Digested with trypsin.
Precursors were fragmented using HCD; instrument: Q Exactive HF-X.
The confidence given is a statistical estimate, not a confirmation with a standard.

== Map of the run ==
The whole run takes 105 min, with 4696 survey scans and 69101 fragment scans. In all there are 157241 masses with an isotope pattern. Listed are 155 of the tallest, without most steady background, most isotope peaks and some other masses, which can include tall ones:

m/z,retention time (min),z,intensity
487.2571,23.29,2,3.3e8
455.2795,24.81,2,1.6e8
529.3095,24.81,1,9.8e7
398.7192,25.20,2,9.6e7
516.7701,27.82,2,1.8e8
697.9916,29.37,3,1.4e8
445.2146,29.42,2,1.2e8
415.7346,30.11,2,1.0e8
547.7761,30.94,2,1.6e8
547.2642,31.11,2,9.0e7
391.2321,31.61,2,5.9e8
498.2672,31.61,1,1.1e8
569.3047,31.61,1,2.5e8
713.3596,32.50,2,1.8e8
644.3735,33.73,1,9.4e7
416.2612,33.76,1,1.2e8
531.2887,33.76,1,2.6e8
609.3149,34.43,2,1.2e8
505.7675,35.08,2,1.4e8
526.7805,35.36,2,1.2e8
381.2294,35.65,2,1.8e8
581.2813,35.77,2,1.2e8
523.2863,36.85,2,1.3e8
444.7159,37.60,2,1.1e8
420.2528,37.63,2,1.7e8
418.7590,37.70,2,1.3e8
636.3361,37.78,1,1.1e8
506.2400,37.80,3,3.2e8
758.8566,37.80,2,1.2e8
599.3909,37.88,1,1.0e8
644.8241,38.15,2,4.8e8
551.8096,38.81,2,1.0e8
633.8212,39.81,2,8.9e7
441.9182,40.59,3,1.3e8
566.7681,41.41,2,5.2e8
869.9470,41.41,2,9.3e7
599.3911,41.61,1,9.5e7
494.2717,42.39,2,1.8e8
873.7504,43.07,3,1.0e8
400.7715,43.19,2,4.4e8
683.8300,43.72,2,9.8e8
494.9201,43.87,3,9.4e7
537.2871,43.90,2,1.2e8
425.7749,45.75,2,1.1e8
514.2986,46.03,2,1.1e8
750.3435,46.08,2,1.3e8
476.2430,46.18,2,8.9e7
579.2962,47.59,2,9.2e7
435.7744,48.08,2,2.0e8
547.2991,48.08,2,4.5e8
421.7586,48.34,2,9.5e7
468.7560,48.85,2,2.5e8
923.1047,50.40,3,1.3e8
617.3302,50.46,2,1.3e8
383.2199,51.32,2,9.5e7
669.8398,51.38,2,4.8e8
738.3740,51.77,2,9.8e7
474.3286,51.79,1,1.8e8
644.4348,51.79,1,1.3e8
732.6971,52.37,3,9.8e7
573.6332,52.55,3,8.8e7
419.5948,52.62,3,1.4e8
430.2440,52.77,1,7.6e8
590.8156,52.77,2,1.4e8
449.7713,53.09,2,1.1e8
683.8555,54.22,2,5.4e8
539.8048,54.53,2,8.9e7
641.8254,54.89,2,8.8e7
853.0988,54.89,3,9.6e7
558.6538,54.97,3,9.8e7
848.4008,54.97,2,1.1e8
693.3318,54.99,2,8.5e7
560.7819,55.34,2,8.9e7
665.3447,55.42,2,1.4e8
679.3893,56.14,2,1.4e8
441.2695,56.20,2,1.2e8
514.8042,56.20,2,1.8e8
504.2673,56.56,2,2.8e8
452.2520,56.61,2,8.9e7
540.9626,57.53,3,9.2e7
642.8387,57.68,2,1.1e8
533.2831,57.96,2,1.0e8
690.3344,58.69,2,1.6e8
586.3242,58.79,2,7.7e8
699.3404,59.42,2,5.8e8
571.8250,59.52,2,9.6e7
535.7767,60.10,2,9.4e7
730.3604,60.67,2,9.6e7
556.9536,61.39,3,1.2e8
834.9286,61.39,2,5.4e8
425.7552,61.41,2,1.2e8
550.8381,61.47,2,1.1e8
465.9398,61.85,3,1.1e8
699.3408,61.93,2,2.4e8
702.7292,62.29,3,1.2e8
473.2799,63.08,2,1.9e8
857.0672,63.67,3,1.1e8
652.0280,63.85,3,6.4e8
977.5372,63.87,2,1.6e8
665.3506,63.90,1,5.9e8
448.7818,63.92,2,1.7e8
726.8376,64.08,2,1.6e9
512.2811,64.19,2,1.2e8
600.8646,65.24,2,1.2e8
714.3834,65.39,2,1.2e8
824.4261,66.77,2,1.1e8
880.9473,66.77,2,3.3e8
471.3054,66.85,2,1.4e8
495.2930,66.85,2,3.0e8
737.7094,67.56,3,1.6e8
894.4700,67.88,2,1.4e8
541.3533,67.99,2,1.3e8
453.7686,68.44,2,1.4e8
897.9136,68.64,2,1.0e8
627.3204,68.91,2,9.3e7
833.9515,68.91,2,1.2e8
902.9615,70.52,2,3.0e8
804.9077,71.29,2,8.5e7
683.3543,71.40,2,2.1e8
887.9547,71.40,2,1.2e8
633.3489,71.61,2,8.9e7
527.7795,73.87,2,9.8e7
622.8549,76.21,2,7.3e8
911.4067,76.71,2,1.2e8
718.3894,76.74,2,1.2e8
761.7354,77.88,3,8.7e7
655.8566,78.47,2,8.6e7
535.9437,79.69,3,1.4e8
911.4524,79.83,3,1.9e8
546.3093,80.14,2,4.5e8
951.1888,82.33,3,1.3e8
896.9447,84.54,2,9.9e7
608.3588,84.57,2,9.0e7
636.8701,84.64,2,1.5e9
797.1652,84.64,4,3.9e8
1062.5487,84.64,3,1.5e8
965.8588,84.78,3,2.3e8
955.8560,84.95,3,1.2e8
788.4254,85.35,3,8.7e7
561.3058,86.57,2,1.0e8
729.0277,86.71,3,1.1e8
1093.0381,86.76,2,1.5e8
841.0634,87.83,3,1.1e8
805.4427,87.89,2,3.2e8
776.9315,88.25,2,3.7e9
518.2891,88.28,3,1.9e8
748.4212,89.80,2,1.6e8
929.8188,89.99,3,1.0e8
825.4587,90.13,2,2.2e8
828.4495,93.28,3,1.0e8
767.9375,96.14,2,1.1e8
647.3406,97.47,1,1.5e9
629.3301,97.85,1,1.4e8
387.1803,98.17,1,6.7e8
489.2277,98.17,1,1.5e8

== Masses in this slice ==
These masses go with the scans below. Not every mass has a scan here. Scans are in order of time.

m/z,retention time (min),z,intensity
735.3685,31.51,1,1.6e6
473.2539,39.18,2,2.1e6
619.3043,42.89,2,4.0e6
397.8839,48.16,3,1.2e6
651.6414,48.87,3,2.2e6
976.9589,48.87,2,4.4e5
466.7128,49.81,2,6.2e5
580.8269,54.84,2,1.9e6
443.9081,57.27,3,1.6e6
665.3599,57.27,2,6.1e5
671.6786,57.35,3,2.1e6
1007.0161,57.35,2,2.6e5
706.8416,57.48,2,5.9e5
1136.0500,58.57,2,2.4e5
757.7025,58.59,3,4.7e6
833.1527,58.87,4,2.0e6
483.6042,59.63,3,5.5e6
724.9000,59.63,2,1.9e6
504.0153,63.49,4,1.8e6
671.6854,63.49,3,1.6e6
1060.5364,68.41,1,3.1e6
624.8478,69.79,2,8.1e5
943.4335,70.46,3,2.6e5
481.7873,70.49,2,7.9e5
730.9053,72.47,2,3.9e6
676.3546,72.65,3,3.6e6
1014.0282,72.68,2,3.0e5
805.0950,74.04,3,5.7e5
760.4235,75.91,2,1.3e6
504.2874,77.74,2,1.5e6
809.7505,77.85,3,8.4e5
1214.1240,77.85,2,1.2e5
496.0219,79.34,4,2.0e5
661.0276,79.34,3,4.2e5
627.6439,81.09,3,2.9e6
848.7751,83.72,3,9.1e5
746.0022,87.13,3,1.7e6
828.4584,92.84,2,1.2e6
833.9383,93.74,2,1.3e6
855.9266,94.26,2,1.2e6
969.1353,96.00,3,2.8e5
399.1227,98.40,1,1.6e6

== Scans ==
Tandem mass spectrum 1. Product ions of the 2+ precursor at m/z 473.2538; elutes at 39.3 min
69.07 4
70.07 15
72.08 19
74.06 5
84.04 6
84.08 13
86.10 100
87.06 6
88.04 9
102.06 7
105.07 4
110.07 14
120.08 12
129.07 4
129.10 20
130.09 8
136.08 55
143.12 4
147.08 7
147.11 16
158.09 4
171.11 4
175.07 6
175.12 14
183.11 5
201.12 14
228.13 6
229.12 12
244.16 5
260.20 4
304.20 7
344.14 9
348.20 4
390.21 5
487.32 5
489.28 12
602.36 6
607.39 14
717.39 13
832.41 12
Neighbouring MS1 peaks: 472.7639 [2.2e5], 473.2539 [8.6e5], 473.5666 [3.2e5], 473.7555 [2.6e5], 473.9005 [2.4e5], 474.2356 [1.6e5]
Candidate peptides:
1. IDDIVNTR | firm
Ions assigned: 175.12 y1, 390.21 y3, 489.28 y4, 602.36 y5, 717.39 y6, 832.41 y7, 229.12 b2, 344.14 b3, 158.09 y1-NH3, 201.12 a2, 72.08 imm V, 74.06 imm T, 86.10 imm L/I, 87.06 imm N, 88.04 imm D

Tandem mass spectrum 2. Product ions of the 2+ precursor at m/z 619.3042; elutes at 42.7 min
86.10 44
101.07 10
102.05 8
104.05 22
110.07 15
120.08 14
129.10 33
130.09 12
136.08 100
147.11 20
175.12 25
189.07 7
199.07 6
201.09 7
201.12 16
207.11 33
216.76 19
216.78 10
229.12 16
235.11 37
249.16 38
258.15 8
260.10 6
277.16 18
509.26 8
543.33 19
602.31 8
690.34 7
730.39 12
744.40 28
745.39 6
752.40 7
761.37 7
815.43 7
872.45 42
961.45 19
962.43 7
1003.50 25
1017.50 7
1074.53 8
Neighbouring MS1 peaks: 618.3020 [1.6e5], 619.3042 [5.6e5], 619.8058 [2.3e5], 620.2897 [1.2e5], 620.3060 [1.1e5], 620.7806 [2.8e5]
Candidate peptides:
1. YAMGASNPSALR | firm
Ions assigned: 175.12 y1, 744.40 y7, 815.43 y8, 872.45 y9, 1003.50 y10, 1074.53 y11, 235.11 b2, 207.11 a2, 189.07 int MG, 260.10 int AMG, 86.10 imm L/I, 104.05 imm M, 136.08 imm Y

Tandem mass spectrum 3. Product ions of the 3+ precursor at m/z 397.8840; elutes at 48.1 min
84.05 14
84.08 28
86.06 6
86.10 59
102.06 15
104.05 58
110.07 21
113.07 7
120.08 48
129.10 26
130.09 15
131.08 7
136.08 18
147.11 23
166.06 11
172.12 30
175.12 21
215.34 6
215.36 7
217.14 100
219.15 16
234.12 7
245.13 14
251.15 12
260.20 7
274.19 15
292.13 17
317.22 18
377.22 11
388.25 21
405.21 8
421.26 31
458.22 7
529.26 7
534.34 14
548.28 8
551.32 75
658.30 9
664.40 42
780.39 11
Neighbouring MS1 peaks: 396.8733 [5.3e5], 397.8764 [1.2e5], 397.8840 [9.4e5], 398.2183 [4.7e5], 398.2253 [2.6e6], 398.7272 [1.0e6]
Candidate peptides:
1. TALQDELFVR | firm
Ions assigned: 175.12 y1, 274.19 y2, 421.26 y3, 534.34 y4, 529.26 b5, 658.30 b6, 84.05 imm E-H2O, 86.10 imm L/I, 102.06 imm E, 120.08 imm F

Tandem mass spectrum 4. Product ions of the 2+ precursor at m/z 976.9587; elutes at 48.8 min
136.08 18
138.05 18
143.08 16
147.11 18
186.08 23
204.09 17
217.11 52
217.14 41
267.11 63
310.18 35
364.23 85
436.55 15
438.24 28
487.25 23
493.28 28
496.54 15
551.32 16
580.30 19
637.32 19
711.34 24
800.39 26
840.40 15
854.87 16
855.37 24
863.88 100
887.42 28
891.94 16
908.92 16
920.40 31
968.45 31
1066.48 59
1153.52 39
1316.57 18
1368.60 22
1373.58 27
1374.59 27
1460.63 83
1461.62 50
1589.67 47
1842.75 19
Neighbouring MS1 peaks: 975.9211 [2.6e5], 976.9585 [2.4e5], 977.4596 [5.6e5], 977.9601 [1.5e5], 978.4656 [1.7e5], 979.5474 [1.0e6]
Candidate peptides:
1. IIHESGYSPEEC[Carbamidomethyl]LQYK | firm
Ions assigned: 147.11 y1, 310.18 y2, 438.24 y3, 551.32 y4, 711.34 y5, 840.40 y6, 1066.48 y8, 1153.52 y9, 1316.57 y10, 1373.58 y11, 1460.63 y12, 1589.67 y13, 863.88 y14^2+, 920.40 y15^2+, 364.23 b3, 493.28 b4, 580.30 b5, 637.32 b6, 800.39 b7, 887.42 b8, 854.87 y14-H2O^2+, 855.37 y14-NH3^2+, 968.45 p-NH3^2+, 267.11 int HE, 136.08 imm Y, 1374.59 y11 isotope

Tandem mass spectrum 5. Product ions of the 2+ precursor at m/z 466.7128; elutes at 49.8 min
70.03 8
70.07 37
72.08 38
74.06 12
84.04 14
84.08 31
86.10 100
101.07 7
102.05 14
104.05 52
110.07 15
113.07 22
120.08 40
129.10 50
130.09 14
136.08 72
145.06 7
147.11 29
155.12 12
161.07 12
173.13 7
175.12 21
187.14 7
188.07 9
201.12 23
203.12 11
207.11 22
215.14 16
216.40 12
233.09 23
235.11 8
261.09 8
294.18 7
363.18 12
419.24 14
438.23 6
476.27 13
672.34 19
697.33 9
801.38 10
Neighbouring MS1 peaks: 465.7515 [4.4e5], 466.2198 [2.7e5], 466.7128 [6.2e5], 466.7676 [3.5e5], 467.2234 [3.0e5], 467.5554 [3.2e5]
Candidate peptides:
1. MESFSGFK | firm
Ions assigned: 147.11 y1, 294.18 y2, 438.23 y4, 672.34 y6, 801.38 y7, 261.09 b2, 129.10 y1-H2O, 130.09 y1-NH3, 233.09 a2, 84.04 imm E-H2O, 84.08 imm K-NH3, 102.05 imm E, 104.05 imm M, 120.08 imm F

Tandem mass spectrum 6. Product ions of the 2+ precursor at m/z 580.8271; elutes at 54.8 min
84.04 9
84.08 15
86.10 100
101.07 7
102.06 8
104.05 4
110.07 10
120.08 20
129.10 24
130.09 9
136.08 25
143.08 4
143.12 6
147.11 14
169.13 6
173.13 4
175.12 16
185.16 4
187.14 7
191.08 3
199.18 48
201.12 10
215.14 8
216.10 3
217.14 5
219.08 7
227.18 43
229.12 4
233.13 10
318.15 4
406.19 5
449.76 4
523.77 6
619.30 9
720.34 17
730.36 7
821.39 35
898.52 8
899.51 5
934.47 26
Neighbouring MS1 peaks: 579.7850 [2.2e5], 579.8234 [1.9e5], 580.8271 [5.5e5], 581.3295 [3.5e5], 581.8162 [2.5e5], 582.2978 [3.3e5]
Candidate peptides:
1. LLITTNVC[Carbamidomethyl]AR | firm
Ions assigned: 175.12 y1, 406.19 y3, 619.30 y5, 720.34 y6, 821.39 y7, 934.47 y8, 227.18 b2, 199.18 a2, 187.14 int IT-CO, 215.14 int IT, 216.10 int TN, 86.10 imm L/I

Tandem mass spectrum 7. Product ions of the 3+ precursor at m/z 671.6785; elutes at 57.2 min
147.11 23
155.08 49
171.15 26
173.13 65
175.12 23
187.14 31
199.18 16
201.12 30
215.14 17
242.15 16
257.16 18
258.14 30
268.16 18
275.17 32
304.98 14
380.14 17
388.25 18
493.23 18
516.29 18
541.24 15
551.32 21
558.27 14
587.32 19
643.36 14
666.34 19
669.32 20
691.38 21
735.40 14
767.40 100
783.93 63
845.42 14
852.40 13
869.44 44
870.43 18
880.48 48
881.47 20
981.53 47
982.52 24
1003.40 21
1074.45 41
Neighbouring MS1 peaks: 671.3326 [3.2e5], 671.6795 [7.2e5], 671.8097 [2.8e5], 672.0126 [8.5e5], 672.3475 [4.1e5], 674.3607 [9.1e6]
Candidate peptides:
1. TVKPAEENYTITDYIQK | firm
Ions assigned: 147.11 y1, 275.17 y2, 388.25 y3, 551.32 y4, 666.34 y5, 767.40 y6, 880.48 y7, 981.53 y8, 201.12 b2, 869.44 b8, 257.16 y2-H2O, 258.14 y2-NH3, 852.40 b8-NH3, 558.27 b10-H2O^2+, 173.13 a2, 187.14 int TI-CO, 215.14 int TI, 242.15 int IQ, 380.14 int TDY, 493.23 int ITDY

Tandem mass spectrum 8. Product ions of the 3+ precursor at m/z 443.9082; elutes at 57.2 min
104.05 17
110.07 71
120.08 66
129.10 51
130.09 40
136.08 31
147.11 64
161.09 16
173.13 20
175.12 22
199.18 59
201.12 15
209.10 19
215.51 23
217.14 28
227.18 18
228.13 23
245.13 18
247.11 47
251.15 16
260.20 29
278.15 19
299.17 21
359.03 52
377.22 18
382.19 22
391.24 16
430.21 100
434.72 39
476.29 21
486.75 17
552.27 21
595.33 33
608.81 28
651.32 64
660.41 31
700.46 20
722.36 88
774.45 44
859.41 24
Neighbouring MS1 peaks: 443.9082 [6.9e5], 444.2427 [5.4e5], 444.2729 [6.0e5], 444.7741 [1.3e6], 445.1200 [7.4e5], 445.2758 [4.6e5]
Candidate peptides:
1. ILMIHAGGFSQR | firm
Ions assigned: 175.12 y1, 651.32 y6, 722.36 y7, 859.41 y8, 430.21 y8^2+, 486.75 y9^2+, 552.27 y10^2+, 608.81 y11^2+, 227.18 b2, 199.18 a2, 209.10 int HA, 217.14 int LM-CO, 245.13 int LM, 251.15 int IH, 382.19 int MIH, 104.05 imm M, 110.07 imm H, 120.08 imm F

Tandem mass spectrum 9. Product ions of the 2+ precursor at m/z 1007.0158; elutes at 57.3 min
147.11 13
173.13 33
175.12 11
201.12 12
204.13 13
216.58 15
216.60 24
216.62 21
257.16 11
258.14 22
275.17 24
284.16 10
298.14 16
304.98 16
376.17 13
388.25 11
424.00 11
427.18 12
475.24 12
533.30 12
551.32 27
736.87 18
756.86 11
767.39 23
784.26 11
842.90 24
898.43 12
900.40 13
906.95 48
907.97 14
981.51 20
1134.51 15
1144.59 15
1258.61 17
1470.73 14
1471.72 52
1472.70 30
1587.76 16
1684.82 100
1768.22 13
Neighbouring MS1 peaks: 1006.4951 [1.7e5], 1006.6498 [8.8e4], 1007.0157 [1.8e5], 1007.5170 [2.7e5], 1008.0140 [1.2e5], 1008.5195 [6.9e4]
The same neutral mass as scan 7, at another charge and at about the same time. Shared peaks include scan 7's b2, y1, y2, y3, y4, y6 and y8.
Candidate peptides:
1. TVKPAEENYTITDYIQK | firm
Ions assigned: 147.11 y1, 275.17 y2, 388.25 y3, 551.32 y4, 767.39 y6, 981.51 y8, 1144.59 y9, 1587.76 y13, 1684.82 y14, 842.90 y14^2+, 906.95 y15^2+, 201.12 b2, 257.16 y2-H2O, 258.14 y2-NH3, 898.43 y15-NH3^2+, 173.13 a2, 298.14 int PAE, 427.18 int PAEE

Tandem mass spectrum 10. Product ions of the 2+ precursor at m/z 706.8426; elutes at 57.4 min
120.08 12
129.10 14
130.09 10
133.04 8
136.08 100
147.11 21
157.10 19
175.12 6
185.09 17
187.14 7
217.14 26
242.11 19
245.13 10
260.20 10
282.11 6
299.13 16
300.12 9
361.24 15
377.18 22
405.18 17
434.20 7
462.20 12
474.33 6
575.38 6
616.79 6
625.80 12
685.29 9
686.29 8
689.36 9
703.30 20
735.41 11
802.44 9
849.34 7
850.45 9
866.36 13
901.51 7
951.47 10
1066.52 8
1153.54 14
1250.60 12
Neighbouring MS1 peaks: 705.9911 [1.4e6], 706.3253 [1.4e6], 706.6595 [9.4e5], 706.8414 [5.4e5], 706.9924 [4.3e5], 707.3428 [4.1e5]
Candidate peptides:
1. YPSNTDC[Carbamidomethyl]TLTIK | firm
Ions assigned: 147.11 y1, 260.20 y2, 361.24 y3, 474.33 y4, 575.38 y5, 735.41 y6, 951.47 y8, 462.20 b4, 129.10 y1-H2O, 130.09 y1-NH3, 616.79 y11-NH3^2+, 434.20 a4, 299.13 int PSN, 133.04 imm C(cam), 136.08 imm Y

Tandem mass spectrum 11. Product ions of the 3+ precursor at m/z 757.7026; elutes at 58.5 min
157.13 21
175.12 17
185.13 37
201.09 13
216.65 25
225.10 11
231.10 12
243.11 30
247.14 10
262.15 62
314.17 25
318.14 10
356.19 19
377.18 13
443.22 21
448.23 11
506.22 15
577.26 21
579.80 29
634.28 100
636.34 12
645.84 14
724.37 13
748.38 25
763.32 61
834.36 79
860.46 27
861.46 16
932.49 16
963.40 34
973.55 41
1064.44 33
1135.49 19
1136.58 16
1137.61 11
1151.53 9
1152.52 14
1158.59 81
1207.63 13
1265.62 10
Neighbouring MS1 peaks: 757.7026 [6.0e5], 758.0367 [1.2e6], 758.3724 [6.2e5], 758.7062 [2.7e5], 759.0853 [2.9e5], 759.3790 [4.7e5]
Candidate peptides:
1. LAEVPHNVLYATEAEGAEDSR | firm
Ions assigned: 175.12 y1, 262.15 y2, 377.18 y3, 506.22 y4, 577.26 y5, 634.28 y6, 763.32 y7, 834.36 y8, 963.40 y9, 1064.44 y10, 1135.49 y11, 185.13 b2, 314.17 b3, 860.46 b8, 973.55 b9, 1207.63 b11, 645.84 b12-H2O^2+, 157.13 a2, 201.09 int AE, 231.10 int TE, 448.23 int VPHN

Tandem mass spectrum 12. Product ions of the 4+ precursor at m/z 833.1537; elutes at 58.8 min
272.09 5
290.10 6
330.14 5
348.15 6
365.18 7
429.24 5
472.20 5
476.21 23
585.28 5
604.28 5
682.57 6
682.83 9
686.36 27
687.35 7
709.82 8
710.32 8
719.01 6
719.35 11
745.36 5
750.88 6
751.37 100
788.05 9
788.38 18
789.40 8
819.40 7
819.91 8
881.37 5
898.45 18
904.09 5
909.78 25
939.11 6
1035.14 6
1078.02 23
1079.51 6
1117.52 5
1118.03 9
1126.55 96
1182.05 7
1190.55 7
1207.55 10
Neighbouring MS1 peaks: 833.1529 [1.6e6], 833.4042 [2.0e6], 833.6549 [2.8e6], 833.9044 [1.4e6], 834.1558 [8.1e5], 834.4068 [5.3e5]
Candidate peptides: no peptide assigned

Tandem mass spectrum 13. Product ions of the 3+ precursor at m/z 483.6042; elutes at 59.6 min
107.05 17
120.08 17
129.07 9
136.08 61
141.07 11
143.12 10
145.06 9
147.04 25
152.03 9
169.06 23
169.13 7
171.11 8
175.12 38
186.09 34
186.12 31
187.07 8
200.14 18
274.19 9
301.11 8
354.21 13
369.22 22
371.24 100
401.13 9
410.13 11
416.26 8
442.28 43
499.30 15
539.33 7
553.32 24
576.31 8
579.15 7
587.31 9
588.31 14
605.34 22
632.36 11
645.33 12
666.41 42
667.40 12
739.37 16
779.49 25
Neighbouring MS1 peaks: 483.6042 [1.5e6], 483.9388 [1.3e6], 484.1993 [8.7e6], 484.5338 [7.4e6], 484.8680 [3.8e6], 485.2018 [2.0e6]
Candidate peptides:
1. GQADANLILHQLR | firm
Ions assigned: 175.12 y1, 416.26 y3, 553.32 y4, 666.41 y5, 779.49 y6, 539.33 y9^2+, 632.36 y11^2+, 186.09 b2, 169.06 b2-NH3, 301.11 int DAN

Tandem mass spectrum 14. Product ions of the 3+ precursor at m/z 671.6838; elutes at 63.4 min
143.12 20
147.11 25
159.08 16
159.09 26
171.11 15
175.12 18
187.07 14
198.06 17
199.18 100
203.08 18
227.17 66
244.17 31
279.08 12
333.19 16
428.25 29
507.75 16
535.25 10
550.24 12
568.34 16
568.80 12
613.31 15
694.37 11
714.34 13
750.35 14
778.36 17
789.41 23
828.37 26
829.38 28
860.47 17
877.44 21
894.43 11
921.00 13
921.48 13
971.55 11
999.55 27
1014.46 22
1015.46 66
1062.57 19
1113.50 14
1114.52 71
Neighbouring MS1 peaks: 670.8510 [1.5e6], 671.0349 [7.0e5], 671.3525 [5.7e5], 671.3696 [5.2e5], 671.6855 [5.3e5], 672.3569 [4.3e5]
Candidate peptides:
1. QRYPIMPIHVEGSTAWK | good
Ions assigned: 147.11 y1, 333.19 y2, 778.36 y7, 877.44 y8, 507.75 y9^2+, 789.41 b6, 999.55 b8, 568.80 b9^2+, 159.09 imm W

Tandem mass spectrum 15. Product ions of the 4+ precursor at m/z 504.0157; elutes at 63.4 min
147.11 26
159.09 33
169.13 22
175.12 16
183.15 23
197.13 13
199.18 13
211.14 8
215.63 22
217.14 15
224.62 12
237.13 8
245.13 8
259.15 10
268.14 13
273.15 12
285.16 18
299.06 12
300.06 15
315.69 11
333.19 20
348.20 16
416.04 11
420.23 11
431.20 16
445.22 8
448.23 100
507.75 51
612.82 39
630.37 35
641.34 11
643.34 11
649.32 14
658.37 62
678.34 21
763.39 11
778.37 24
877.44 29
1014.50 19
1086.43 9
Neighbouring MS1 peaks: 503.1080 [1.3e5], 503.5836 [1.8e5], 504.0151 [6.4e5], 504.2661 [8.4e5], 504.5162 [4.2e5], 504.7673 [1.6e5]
The same neutral mass as scan 14, at another charge and at about the same time. The peaks in common include scan 14's y1, y2, y7, y8 and y9^2+.
Candidate peptides:
1. QRYPIMPIHVEGSTAWK | firm
Ions assigned: 147.11 y1, 333.19 y2, 649.32 y6, 778.37 y7, 877.44 y8, 1014.50 y9, 507.75 y9^2+, 612.82 y11^2+, 678.34 y12^2+, 285.16 b2, 448.23 b3, 224.62 b3^2+, 273.15 b4^2+, 658.37 b5, 268.14 b2-NH3, 431.20 b3-NH3, 641.34 b5-NH3, 420.23 a3, 630.37 a5, 183.15 int PI-CO, 211.14 int PI, 217.14 int IM-CO, 237.13 int HV, 245.13 int IM, 348.20 int PIH, 159.09 imm W

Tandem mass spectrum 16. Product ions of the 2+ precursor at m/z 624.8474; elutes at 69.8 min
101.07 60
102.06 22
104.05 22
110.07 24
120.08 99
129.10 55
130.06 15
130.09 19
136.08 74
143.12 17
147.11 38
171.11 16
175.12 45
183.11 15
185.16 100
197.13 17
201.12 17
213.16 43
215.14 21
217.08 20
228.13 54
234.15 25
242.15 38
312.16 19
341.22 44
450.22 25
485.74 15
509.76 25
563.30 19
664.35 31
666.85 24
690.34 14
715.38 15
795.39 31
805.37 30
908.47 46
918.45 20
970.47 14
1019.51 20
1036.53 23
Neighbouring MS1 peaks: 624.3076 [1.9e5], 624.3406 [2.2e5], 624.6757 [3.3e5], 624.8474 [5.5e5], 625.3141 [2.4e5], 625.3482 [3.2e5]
Candidate peptides:
1. VLQLMTLTDSK | firm
Ions assigned: 147.11 y1, 234.15 y2, 450.22 y4, 563.30 y5, 664.35 y6, 795.39 y7, 908.47 y8, 1036.53 y9, 213.16 b2, 341.22 b3, 129.10 y1-H2O, 130.09 y1-NH3, 1019.51 y9-NH3, 509.76 y9-H2O^2+, 185.16 a2, 197.13 int TL-H2O, 215.14 int TL, 217.08 int TD, 242.15 int LQ, 101.07 imm Q, 104.05 imm M

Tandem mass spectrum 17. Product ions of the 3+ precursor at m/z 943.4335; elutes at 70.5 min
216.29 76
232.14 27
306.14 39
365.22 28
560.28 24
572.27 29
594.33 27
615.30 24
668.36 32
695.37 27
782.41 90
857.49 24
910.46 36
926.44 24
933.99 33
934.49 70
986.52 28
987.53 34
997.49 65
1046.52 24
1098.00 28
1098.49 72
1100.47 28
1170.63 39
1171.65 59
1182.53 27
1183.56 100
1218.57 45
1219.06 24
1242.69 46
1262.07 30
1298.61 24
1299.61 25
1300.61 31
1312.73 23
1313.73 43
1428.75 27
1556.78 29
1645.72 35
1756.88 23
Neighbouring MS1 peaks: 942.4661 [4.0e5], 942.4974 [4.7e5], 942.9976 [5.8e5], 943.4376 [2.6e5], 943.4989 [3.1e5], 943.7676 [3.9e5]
Candidate peptides:
1. SAFSAGLGYSHTTSYDWSQSSATAFAK | good
Ions assigned: 365.22 y3, 695.37 y7, 782.41 y8, 910.46 y9, 997.49 y10, 1183.56 y11, 1298.61 y12, 1098.00 y20^2+, 1218.57 y23^2+, 1262.07 y24^2+, 306.14 b3, 1645.72 b16, 1299.61 y12 isotope, 1300.61 y12 2nd isotope

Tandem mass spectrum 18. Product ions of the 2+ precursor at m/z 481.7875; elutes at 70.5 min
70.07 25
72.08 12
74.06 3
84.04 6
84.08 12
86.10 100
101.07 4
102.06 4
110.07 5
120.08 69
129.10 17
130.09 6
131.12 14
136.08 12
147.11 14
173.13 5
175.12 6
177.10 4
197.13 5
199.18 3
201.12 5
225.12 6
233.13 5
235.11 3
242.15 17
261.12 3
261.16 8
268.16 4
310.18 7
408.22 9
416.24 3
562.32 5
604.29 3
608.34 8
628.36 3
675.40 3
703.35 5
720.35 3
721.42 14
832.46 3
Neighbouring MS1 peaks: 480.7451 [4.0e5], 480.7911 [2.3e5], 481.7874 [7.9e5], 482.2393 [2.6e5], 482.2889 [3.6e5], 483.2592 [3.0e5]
Candidate peptides:
1. LQISIFGGK | firm
Ions assigned: 147.11 y1, 261.16 y3, 408.22 y4, 608.34 y6, 721.42 y7, 242.15 b2, 129.10 y1-H2O, 130.09 y1-NH3, 832.46 y8-NH3, 416.24 y8-H2O^2+, 225.12 b2-NH3, 173.13 int IS-CO, 201.12 int IS, 84.04 imm Q-NH3, 84.08 imm K-NH3, 86.10 imm L/I, 101.07 imm Q, 120.08 imm F

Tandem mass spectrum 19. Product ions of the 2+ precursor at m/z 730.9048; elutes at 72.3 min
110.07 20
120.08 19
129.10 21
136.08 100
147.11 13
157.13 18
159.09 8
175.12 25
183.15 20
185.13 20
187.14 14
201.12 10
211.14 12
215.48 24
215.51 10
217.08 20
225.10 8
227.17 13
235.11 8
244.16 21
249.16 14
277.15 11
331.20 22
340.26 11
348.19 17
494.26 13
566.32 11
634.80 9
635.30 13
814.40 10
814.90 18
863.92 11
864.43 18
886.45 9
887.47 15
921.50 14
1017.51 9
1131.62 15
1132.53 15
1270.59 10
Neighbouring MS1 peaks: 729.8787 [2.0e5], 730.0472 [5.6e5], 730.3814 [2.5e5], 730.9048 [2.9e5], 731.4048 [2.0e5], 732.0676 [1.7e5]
Candidate peptides:
1. TDLPISQIVYPSK | firm
Ions assigned: 147.11 y1, 331.20 y3, 494.26 y4, 921.50 y8, 566.32 y10^2+, 217.08 b2, 129.10 y1-H2O, 136.08 imm Y

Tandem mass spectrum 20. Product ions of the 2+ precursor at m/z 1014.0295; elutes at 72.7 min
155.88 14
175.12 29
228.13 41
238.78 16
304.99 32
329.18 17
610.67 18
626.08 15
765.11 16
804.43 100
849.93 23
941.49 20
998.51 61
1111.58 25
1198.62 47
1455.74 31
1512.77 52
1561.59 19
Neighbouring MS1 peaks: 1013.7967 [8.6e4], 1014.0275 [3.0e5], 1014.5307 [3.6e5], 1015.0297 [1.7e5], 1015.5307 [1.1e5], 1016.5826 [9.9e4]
Candidate peptides:
1. LNTWGGSLSIGHPFGATGVR | firm
Ions assigned: 175.12 y1, 804.43 y8, 941.49 y9, 998.51 y10, 1111.58 y11, 1198.62 y12, 1455.74 y15, 1512.77 y16, 849.93 y17^2+, 228.13 b2, 329.18 b3

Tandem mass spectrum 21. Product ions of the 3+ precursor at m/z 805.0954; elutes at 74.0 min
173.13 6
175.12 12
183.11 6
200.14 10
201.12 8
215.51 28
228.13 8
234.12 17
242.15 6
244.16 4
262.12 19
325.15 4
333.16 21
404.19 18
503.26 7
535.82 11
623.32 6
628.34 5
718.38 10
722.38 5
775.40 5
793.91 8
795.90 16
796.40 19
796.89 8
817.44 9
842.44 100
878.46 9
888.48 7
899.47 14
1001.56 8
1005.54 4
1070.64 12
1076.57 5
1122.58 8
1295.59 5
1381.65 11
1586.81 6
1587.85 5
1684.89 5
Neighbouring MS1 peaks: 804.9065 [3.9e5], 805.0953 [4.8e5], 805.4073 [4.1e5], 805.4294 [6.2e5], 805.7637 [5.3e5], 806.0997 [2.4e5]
Candidate peptides:
1. NFAAVINPPQSC[Carbamidomethyl]ILAVGQTEKR | firm
Ions assigned: 175.12 y1, 718.38 y6, 817.44 y7, 888.48 y8, 1001.56 y9, 1586.81 y14, 793.91 y14^2+, 842.44 y15^2+, 899.47 y16^2+, 1005.54 y18^2+, 1076.57 y20^2+, 262.12 b2, 333.16 b3, 404.19 b4, 503.26 b5, 1122.58 b11-NH3, 234.12 a2, 200.14 int IN-CO, 228.13 int IN, 242.15 int AAV

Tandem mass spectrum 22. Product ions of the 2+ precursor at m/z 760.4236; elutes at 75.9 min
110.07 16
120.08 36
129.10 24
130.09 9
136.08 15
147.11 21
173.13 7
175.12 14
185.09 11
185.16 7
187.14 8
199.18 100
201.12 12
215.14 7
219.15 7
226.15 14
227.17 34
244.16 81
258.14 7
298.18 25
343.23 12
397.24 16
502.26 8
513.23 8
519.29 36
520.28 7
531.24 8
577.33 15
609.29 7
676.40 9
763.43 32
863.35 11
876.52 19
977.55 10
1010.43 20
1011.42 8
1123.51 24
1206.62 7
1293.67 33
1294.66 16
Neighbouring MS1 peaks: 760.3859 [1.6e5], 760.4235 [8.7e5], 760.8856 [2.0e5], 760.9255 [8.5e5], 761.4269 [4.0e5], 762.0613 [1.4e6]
Candidate peptides:
1. LLSDNTLSVSFVPK | firm
Ions assigned: 147.11 y1, 244.16 y2, 343.23 y3, 577.33 y5, 676.40 y6, 763.43 y7, 876.52 y8, 977.55 y9, 1206.62 y11, 1293.67 y12, 227.17 b2, 129.10 y1-H2O, 130.09 y1-NH3, 226.15 y2-H2O, 199.18 a2, 173.13 int LS-CO, 187.14 int TL-CO, 201.12 int LS, 215.14 int TL, 120.08 imm F

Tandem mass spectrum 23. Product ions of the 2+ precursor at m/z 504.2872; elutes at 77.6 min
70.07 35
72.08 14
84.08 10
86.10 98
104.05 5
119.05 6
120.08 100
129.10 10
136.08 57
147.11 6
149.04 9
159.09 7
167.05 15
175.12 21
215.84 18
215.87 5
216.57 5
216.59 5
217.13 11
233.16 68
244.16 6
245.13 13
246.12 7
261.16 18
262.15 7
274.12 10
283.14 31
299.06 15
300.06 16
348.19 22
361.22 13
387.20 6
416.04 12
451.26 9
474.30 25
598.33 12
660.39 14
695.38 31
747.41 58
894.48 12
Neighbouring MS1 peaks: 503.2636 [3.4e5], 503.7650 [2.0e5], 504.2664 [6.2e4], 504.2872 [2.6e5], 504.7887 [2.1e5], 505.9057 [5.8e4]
Candidate peptides:
1. LFSWLVSR | firm
Ions assigned: 175.12 y1, 262.15 y2, 361.22 y3, 474.30 y4, 660.39 y5, 747.41 y6, 894.48 y7, 261.16 b2, 348.19 b3, 233.16 a2, 246.12 int SW-CO, 274.12 int SW, 387.20 int SWL, 72.08 imm V, 86.10 imm L/I, 120.08 imm F, 159.09 imm W

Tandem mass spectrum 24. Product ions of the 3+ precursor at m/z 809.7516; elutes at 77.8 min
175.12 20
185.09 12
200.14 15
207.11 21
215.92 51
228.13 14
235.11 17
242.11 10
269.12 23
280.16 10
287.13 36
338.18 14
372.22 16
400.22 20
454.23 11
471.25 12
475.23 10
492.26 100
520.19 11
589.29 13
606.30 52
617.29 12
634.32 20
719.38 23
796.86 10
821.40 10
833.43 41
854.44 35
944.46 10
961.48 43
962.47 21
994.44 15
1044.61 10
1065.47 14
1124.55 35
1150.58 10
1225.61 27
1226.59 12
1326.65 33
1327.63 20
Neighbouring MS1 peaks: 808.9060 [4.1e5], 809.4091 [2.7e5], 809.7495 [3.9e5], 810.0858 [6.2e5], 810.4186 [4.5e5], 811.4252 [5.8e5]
Candidate peptides:
1. ATNIAYIGPSLTTYQNLNPGYR | firm
Ions assigned: 175.12 y1, 338.18 y2, 492.26 y4, 606.30 y5, 719.38 y6, 833.43 y7, 961.48 y8, 1124.55 y9, 1225.61 y10, 1326.65 y11, 287.13 b3, 400.22 b4, 471.25 b5, 634.32 b6, 475.23 y4-NH3, 944.46 y8-NH3, 269.12 b3-H2O, 454.23 b5-NH3, 372.22 a4, 185.09 int PS, 200.14 int NI-CO, 207.11 int AY-CO, 228.13 int NI, 235.11 int AY, 242.11 int GPS

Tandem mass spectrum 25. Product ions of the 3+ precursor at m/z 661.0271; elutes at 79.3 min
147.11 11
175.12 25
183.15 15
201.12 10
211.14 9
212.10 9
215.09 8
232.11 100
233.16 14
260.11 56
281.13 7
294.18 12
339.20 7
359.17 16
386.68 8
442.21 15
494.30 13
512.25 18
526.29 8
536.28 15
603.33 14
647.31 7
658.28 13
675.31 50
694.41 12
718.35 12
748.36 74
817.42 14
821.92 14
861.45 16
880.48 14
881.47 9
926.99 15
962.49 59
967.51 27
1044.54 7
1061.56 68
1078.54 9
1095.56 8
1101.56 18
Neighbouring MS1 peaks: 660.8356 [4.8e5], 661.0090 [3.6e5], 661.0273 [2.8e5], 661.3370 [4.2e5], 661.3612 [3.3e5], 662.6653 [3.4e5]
Candidate peptides:
1. KPLSLGFHGNIVDLWER | firm
Ions assigned: 175.12 y1, 603.33 y4, 718.35 y5, 817.42 y6, 1044.54 y8, 1101.56 y9, 821.92 y14^2+, 926.99 y16^2+, 526.29 b10^2+

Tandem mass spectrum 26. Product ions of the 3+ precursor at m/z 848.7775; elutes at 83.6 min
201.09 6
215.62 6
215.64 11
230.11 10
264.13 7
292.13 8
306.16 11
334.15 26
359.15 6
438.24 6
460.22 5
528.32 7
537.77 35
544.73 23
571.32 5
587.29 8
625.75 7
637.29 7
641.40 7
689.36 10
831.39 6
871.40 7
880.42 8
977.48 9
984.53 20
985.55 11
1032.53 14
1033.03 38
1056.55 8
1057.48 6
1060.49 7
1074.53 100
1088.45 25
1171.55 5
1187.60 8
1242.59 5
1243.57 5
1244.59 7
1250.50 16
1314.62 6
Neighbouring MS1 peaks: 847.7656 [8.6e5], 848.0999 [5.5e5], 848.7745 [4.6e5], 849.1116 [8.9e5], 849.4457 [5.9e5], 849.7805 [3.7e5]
Candidate peptides:
1. SAAEGAETPVFLALIPPGQEQPHGK | good
Ions assigned: 438.24 y4, 880.42 y8, 977.48 y9, 1074.53 y10, 537.77 y10^2+, 1187.60 y11, 230.11 b3, 359.15 b4, 1060.49 b11, 1244.59 b13, 1057.48 y10-NH3, 1056.55 y20-NH3^2+, 528.32 int PVFLA, 637.29 int PPGQEQ, 641.40 int PVFLAL

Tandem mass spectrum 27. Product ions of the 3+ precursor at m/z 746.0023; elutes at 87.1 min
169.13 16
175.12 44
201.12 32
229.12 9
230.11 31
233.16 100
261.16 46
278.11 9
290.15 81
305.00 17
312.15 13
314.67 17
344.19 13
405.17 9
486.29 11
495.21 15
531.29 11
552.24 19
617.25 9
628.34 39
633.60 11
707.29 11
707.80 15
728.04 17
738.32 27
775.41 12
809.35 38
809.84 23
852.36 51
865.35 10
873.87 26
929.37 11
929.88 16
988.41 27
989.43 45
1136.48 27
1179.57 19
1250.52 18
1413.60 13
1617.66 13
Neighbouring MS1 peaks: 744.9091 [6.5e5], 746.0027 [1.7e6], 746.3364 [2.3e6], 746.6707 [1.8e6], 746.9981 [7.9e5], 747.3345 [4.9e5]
Candidate peptides:
1. FLTQEGFYNFHNWFDDR | firm
Ions assigned: 175.12 y1, 290.15 y2, 405.17 y3, 552.24 y4, 738.32 y5, 852.36 y6, 989.43 y7, 495.21 y7^2+, 1136.48 y8, 1250.52 y9, 1413.60 y10, 707.29 y10^2+, 1617.66 y12, 809.35 y12^2+, 873.87 y13^2+, 988.41 y15^2+, 261.16 b2, 617.25 y9-NH3^2+, 865.35 y13-NH3^2+, 929.37 y14-NH3^2+, 344.19 b3-H2O, 233.16 a2, 230.11 int TQ, 278.11 int YN, 707.80 y10^2+ isotope

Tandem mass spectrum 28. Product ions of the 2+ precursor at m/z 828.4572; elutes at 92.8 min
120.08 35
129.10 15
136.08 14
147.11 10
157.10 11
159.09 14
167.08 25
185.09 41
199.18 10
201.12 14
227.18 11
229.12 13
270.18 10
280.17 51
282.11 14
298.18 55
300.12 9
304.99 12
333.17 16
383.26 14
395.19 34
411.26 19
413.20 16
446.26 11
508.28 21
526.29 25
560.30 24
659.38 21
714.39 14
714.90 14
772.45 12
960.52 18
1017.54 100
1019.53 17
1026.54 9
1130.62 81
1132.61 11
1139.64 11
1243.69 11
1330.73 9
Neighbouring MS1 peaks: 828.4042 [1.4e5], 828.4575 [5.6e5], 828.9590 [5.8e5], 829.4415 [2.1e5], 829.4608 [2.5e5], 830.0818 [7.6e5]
Candidate peptides: no reliable match

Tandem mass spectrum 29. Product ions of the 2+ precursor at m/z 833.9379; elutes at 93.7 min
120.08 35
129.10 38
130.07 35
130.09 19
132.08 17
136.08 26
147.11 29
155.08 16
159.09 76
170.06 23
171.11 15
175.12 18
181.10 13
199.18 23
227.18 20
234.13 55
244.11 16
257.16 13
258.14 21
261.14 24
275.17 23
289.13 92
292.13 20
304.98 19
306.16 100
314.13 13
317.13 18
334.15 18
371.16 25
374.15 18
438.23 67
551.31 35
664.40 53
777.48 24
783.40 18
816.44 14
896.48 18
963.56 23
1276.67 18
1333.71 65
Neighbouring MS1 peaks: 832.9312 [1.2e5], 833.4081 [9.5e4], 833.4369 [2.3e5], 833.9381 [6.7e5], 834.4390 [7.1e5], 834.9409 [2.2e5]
Candidate peptides:
1. WFGPTDWILIYQK | firm
Ions assigned: 147.11 y1, 275.17 y2, 438.23 y3, 551.31 y4, 664.40 y5, 777.48 y6, 963.56 y7, 1333.71 y11, 334.15 b2, 129.10 y1-H2O, 130.09 y1-NH3, 257.16 y2-H2O, 258.14 y2-NH3, 306.16 a2, 155.08 int GP, 199.18 int IL-CO, 227.18 int IL, 292.13 int YQ, 314.13 int PTD, 371.16 int GPTD, 120.08 imm F, 136.08 imm Y, 159.09 imm W

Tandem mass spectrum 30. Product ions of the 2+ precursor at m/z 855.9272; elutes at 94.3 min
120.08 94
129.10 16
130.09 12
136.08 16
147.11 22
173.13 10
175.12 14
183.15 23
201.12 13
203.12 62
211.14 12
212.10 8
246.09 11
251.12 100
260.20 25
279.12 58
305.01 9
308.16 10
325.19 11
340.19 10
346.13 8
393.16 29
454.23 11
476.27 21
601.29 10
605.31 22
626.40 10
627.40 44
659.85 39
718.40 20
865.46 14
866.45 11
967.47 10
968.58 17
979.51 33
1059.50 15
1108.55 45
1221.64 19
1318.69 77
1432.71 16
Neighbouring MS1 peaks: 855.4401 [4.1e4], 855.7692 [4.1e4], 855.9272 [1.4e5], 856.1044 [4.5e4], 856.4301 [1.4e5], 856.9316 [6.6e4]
Candidate peptides:
1. FMNPLENFLETDIK | firm
Ions assigned: 147.11 y1, 260.20 y2, 476.27 y4, 605.31 y5, 718.40 y6, 865.46 y7, 979.51 y8, 1108.55 y9, 1221.64 y10, 1318.69 y11, 659.85 y11^2+, 279.12 b2, 393.16 b3, 129.10 y1-H2O, 130.09 y1-NH3, 251.12 a2, 183.15 int PL-CO, 211.14 int PL, 212.10 int NP, 246.09 int MN, 325.19 int NPL, 340.19 int PLE, 346.13 int ETD, 454.23 int NPLE, 601.29 int PLENF, 120.08 imm F

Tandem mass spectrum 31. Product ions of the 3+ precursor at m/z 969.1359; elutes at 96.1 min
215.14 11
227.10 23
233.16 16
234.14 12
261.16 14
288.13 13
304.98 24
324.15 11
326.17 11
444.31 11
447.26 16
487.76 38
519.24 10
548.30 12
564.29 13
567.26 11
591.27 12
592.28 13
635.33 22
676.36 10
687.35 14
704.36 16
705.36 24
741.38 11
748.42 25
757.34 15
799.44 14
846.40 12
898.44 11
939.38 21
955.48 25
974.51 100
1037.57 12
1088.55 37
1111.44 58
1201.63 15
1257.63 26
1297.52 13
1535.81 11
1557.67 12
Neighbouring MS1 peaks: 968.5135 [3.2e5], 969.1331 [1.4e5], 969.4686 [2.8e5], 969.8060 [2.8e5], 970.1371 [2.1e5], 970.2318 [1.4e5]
Candidate peptides: none found

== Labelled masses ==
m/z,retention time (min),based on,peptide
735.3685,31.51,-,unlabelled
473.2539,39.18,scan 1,IDDIVNTR
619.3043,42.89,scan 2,YAMGASNPSALR
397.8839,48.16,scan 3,TALQDELFVR
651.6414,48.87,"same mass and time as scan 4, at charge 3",IIHESGYSPEEC[Carbamidomethyl]LQYK
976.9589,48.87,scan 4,IIHESGYSPEEC[Carbamidomethyl]LQYK
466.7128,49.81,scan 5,MESFSGFK
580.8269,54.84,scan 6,LLITTNVC[Carbamidomethyl]AR
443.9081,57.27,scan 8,ILMIHAGGFSQR
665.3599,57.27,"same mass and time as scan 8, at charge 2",ILMIHAGGFSQR
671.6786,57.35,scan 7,TVKPAEENYTITDYIQK
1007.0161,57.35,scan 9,TVKPAEENYTITDYIQK
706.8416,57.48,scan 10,YPSNTDC[Carbamidomethyl]TLTIK
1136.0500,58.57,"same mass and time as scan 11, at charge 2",LAEVPHNVLYATEAEGAEDSR
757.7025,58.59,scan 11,LAEVPHNVLYATEAEGAEDSR
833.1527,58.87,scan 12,unlabelled
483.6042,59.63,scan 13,GQADANLILHQLR
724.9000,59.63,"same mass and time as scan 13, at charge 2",GQADANLILHQLR
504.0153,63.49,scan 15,QRYPIMPIHVEGSTAWK
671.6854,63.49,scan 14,QRYPIMPIHVEGSTAWK
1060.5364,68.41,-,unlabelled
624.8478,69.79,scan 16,VLQLMTLTDSK
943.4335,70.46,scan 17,SAFSAGLGYSHTTSYDWSQSSATAFAK
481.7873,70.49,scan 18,LQISIFGGK
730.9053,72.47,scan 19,TDLPISQIVYPSK
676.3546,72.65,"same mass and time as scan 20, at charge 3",LNTWGGSLSIGHPFGATGVR
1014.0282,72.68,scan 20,LNTWGGSLSIGHPFGATGVR
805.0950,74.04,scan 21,NFAAVINPPQSC[Carbamidomethyl]ILAVGQTEKR
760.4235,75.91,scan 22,LLSDNTLSVSFVPK
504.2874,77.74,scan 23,LFSWLVSR
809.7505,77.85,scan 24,ATNIAYIGPSLTTYQNLNPGYR
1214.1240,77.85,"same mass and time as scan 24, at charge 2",ATNIAYIGPSLTTYQNLNPGYR
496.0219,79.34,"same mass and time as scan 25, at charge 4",KPLSLGFHGNIVDLWER
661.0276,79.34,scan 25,KPLSLGFHGNIVDLWER
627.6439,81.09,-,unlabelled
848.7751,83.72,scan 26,SAAEGAETPVFLALIPPGQEQPHGK
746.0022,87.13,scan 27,FLTQEGFYNFHNWFDDR
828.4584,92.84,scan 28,unlabelled
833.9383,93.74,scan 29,WFGPTDWILIYQK
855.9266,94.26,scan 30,FMNPLENFLETDIK
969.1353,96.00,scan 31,unlabelled
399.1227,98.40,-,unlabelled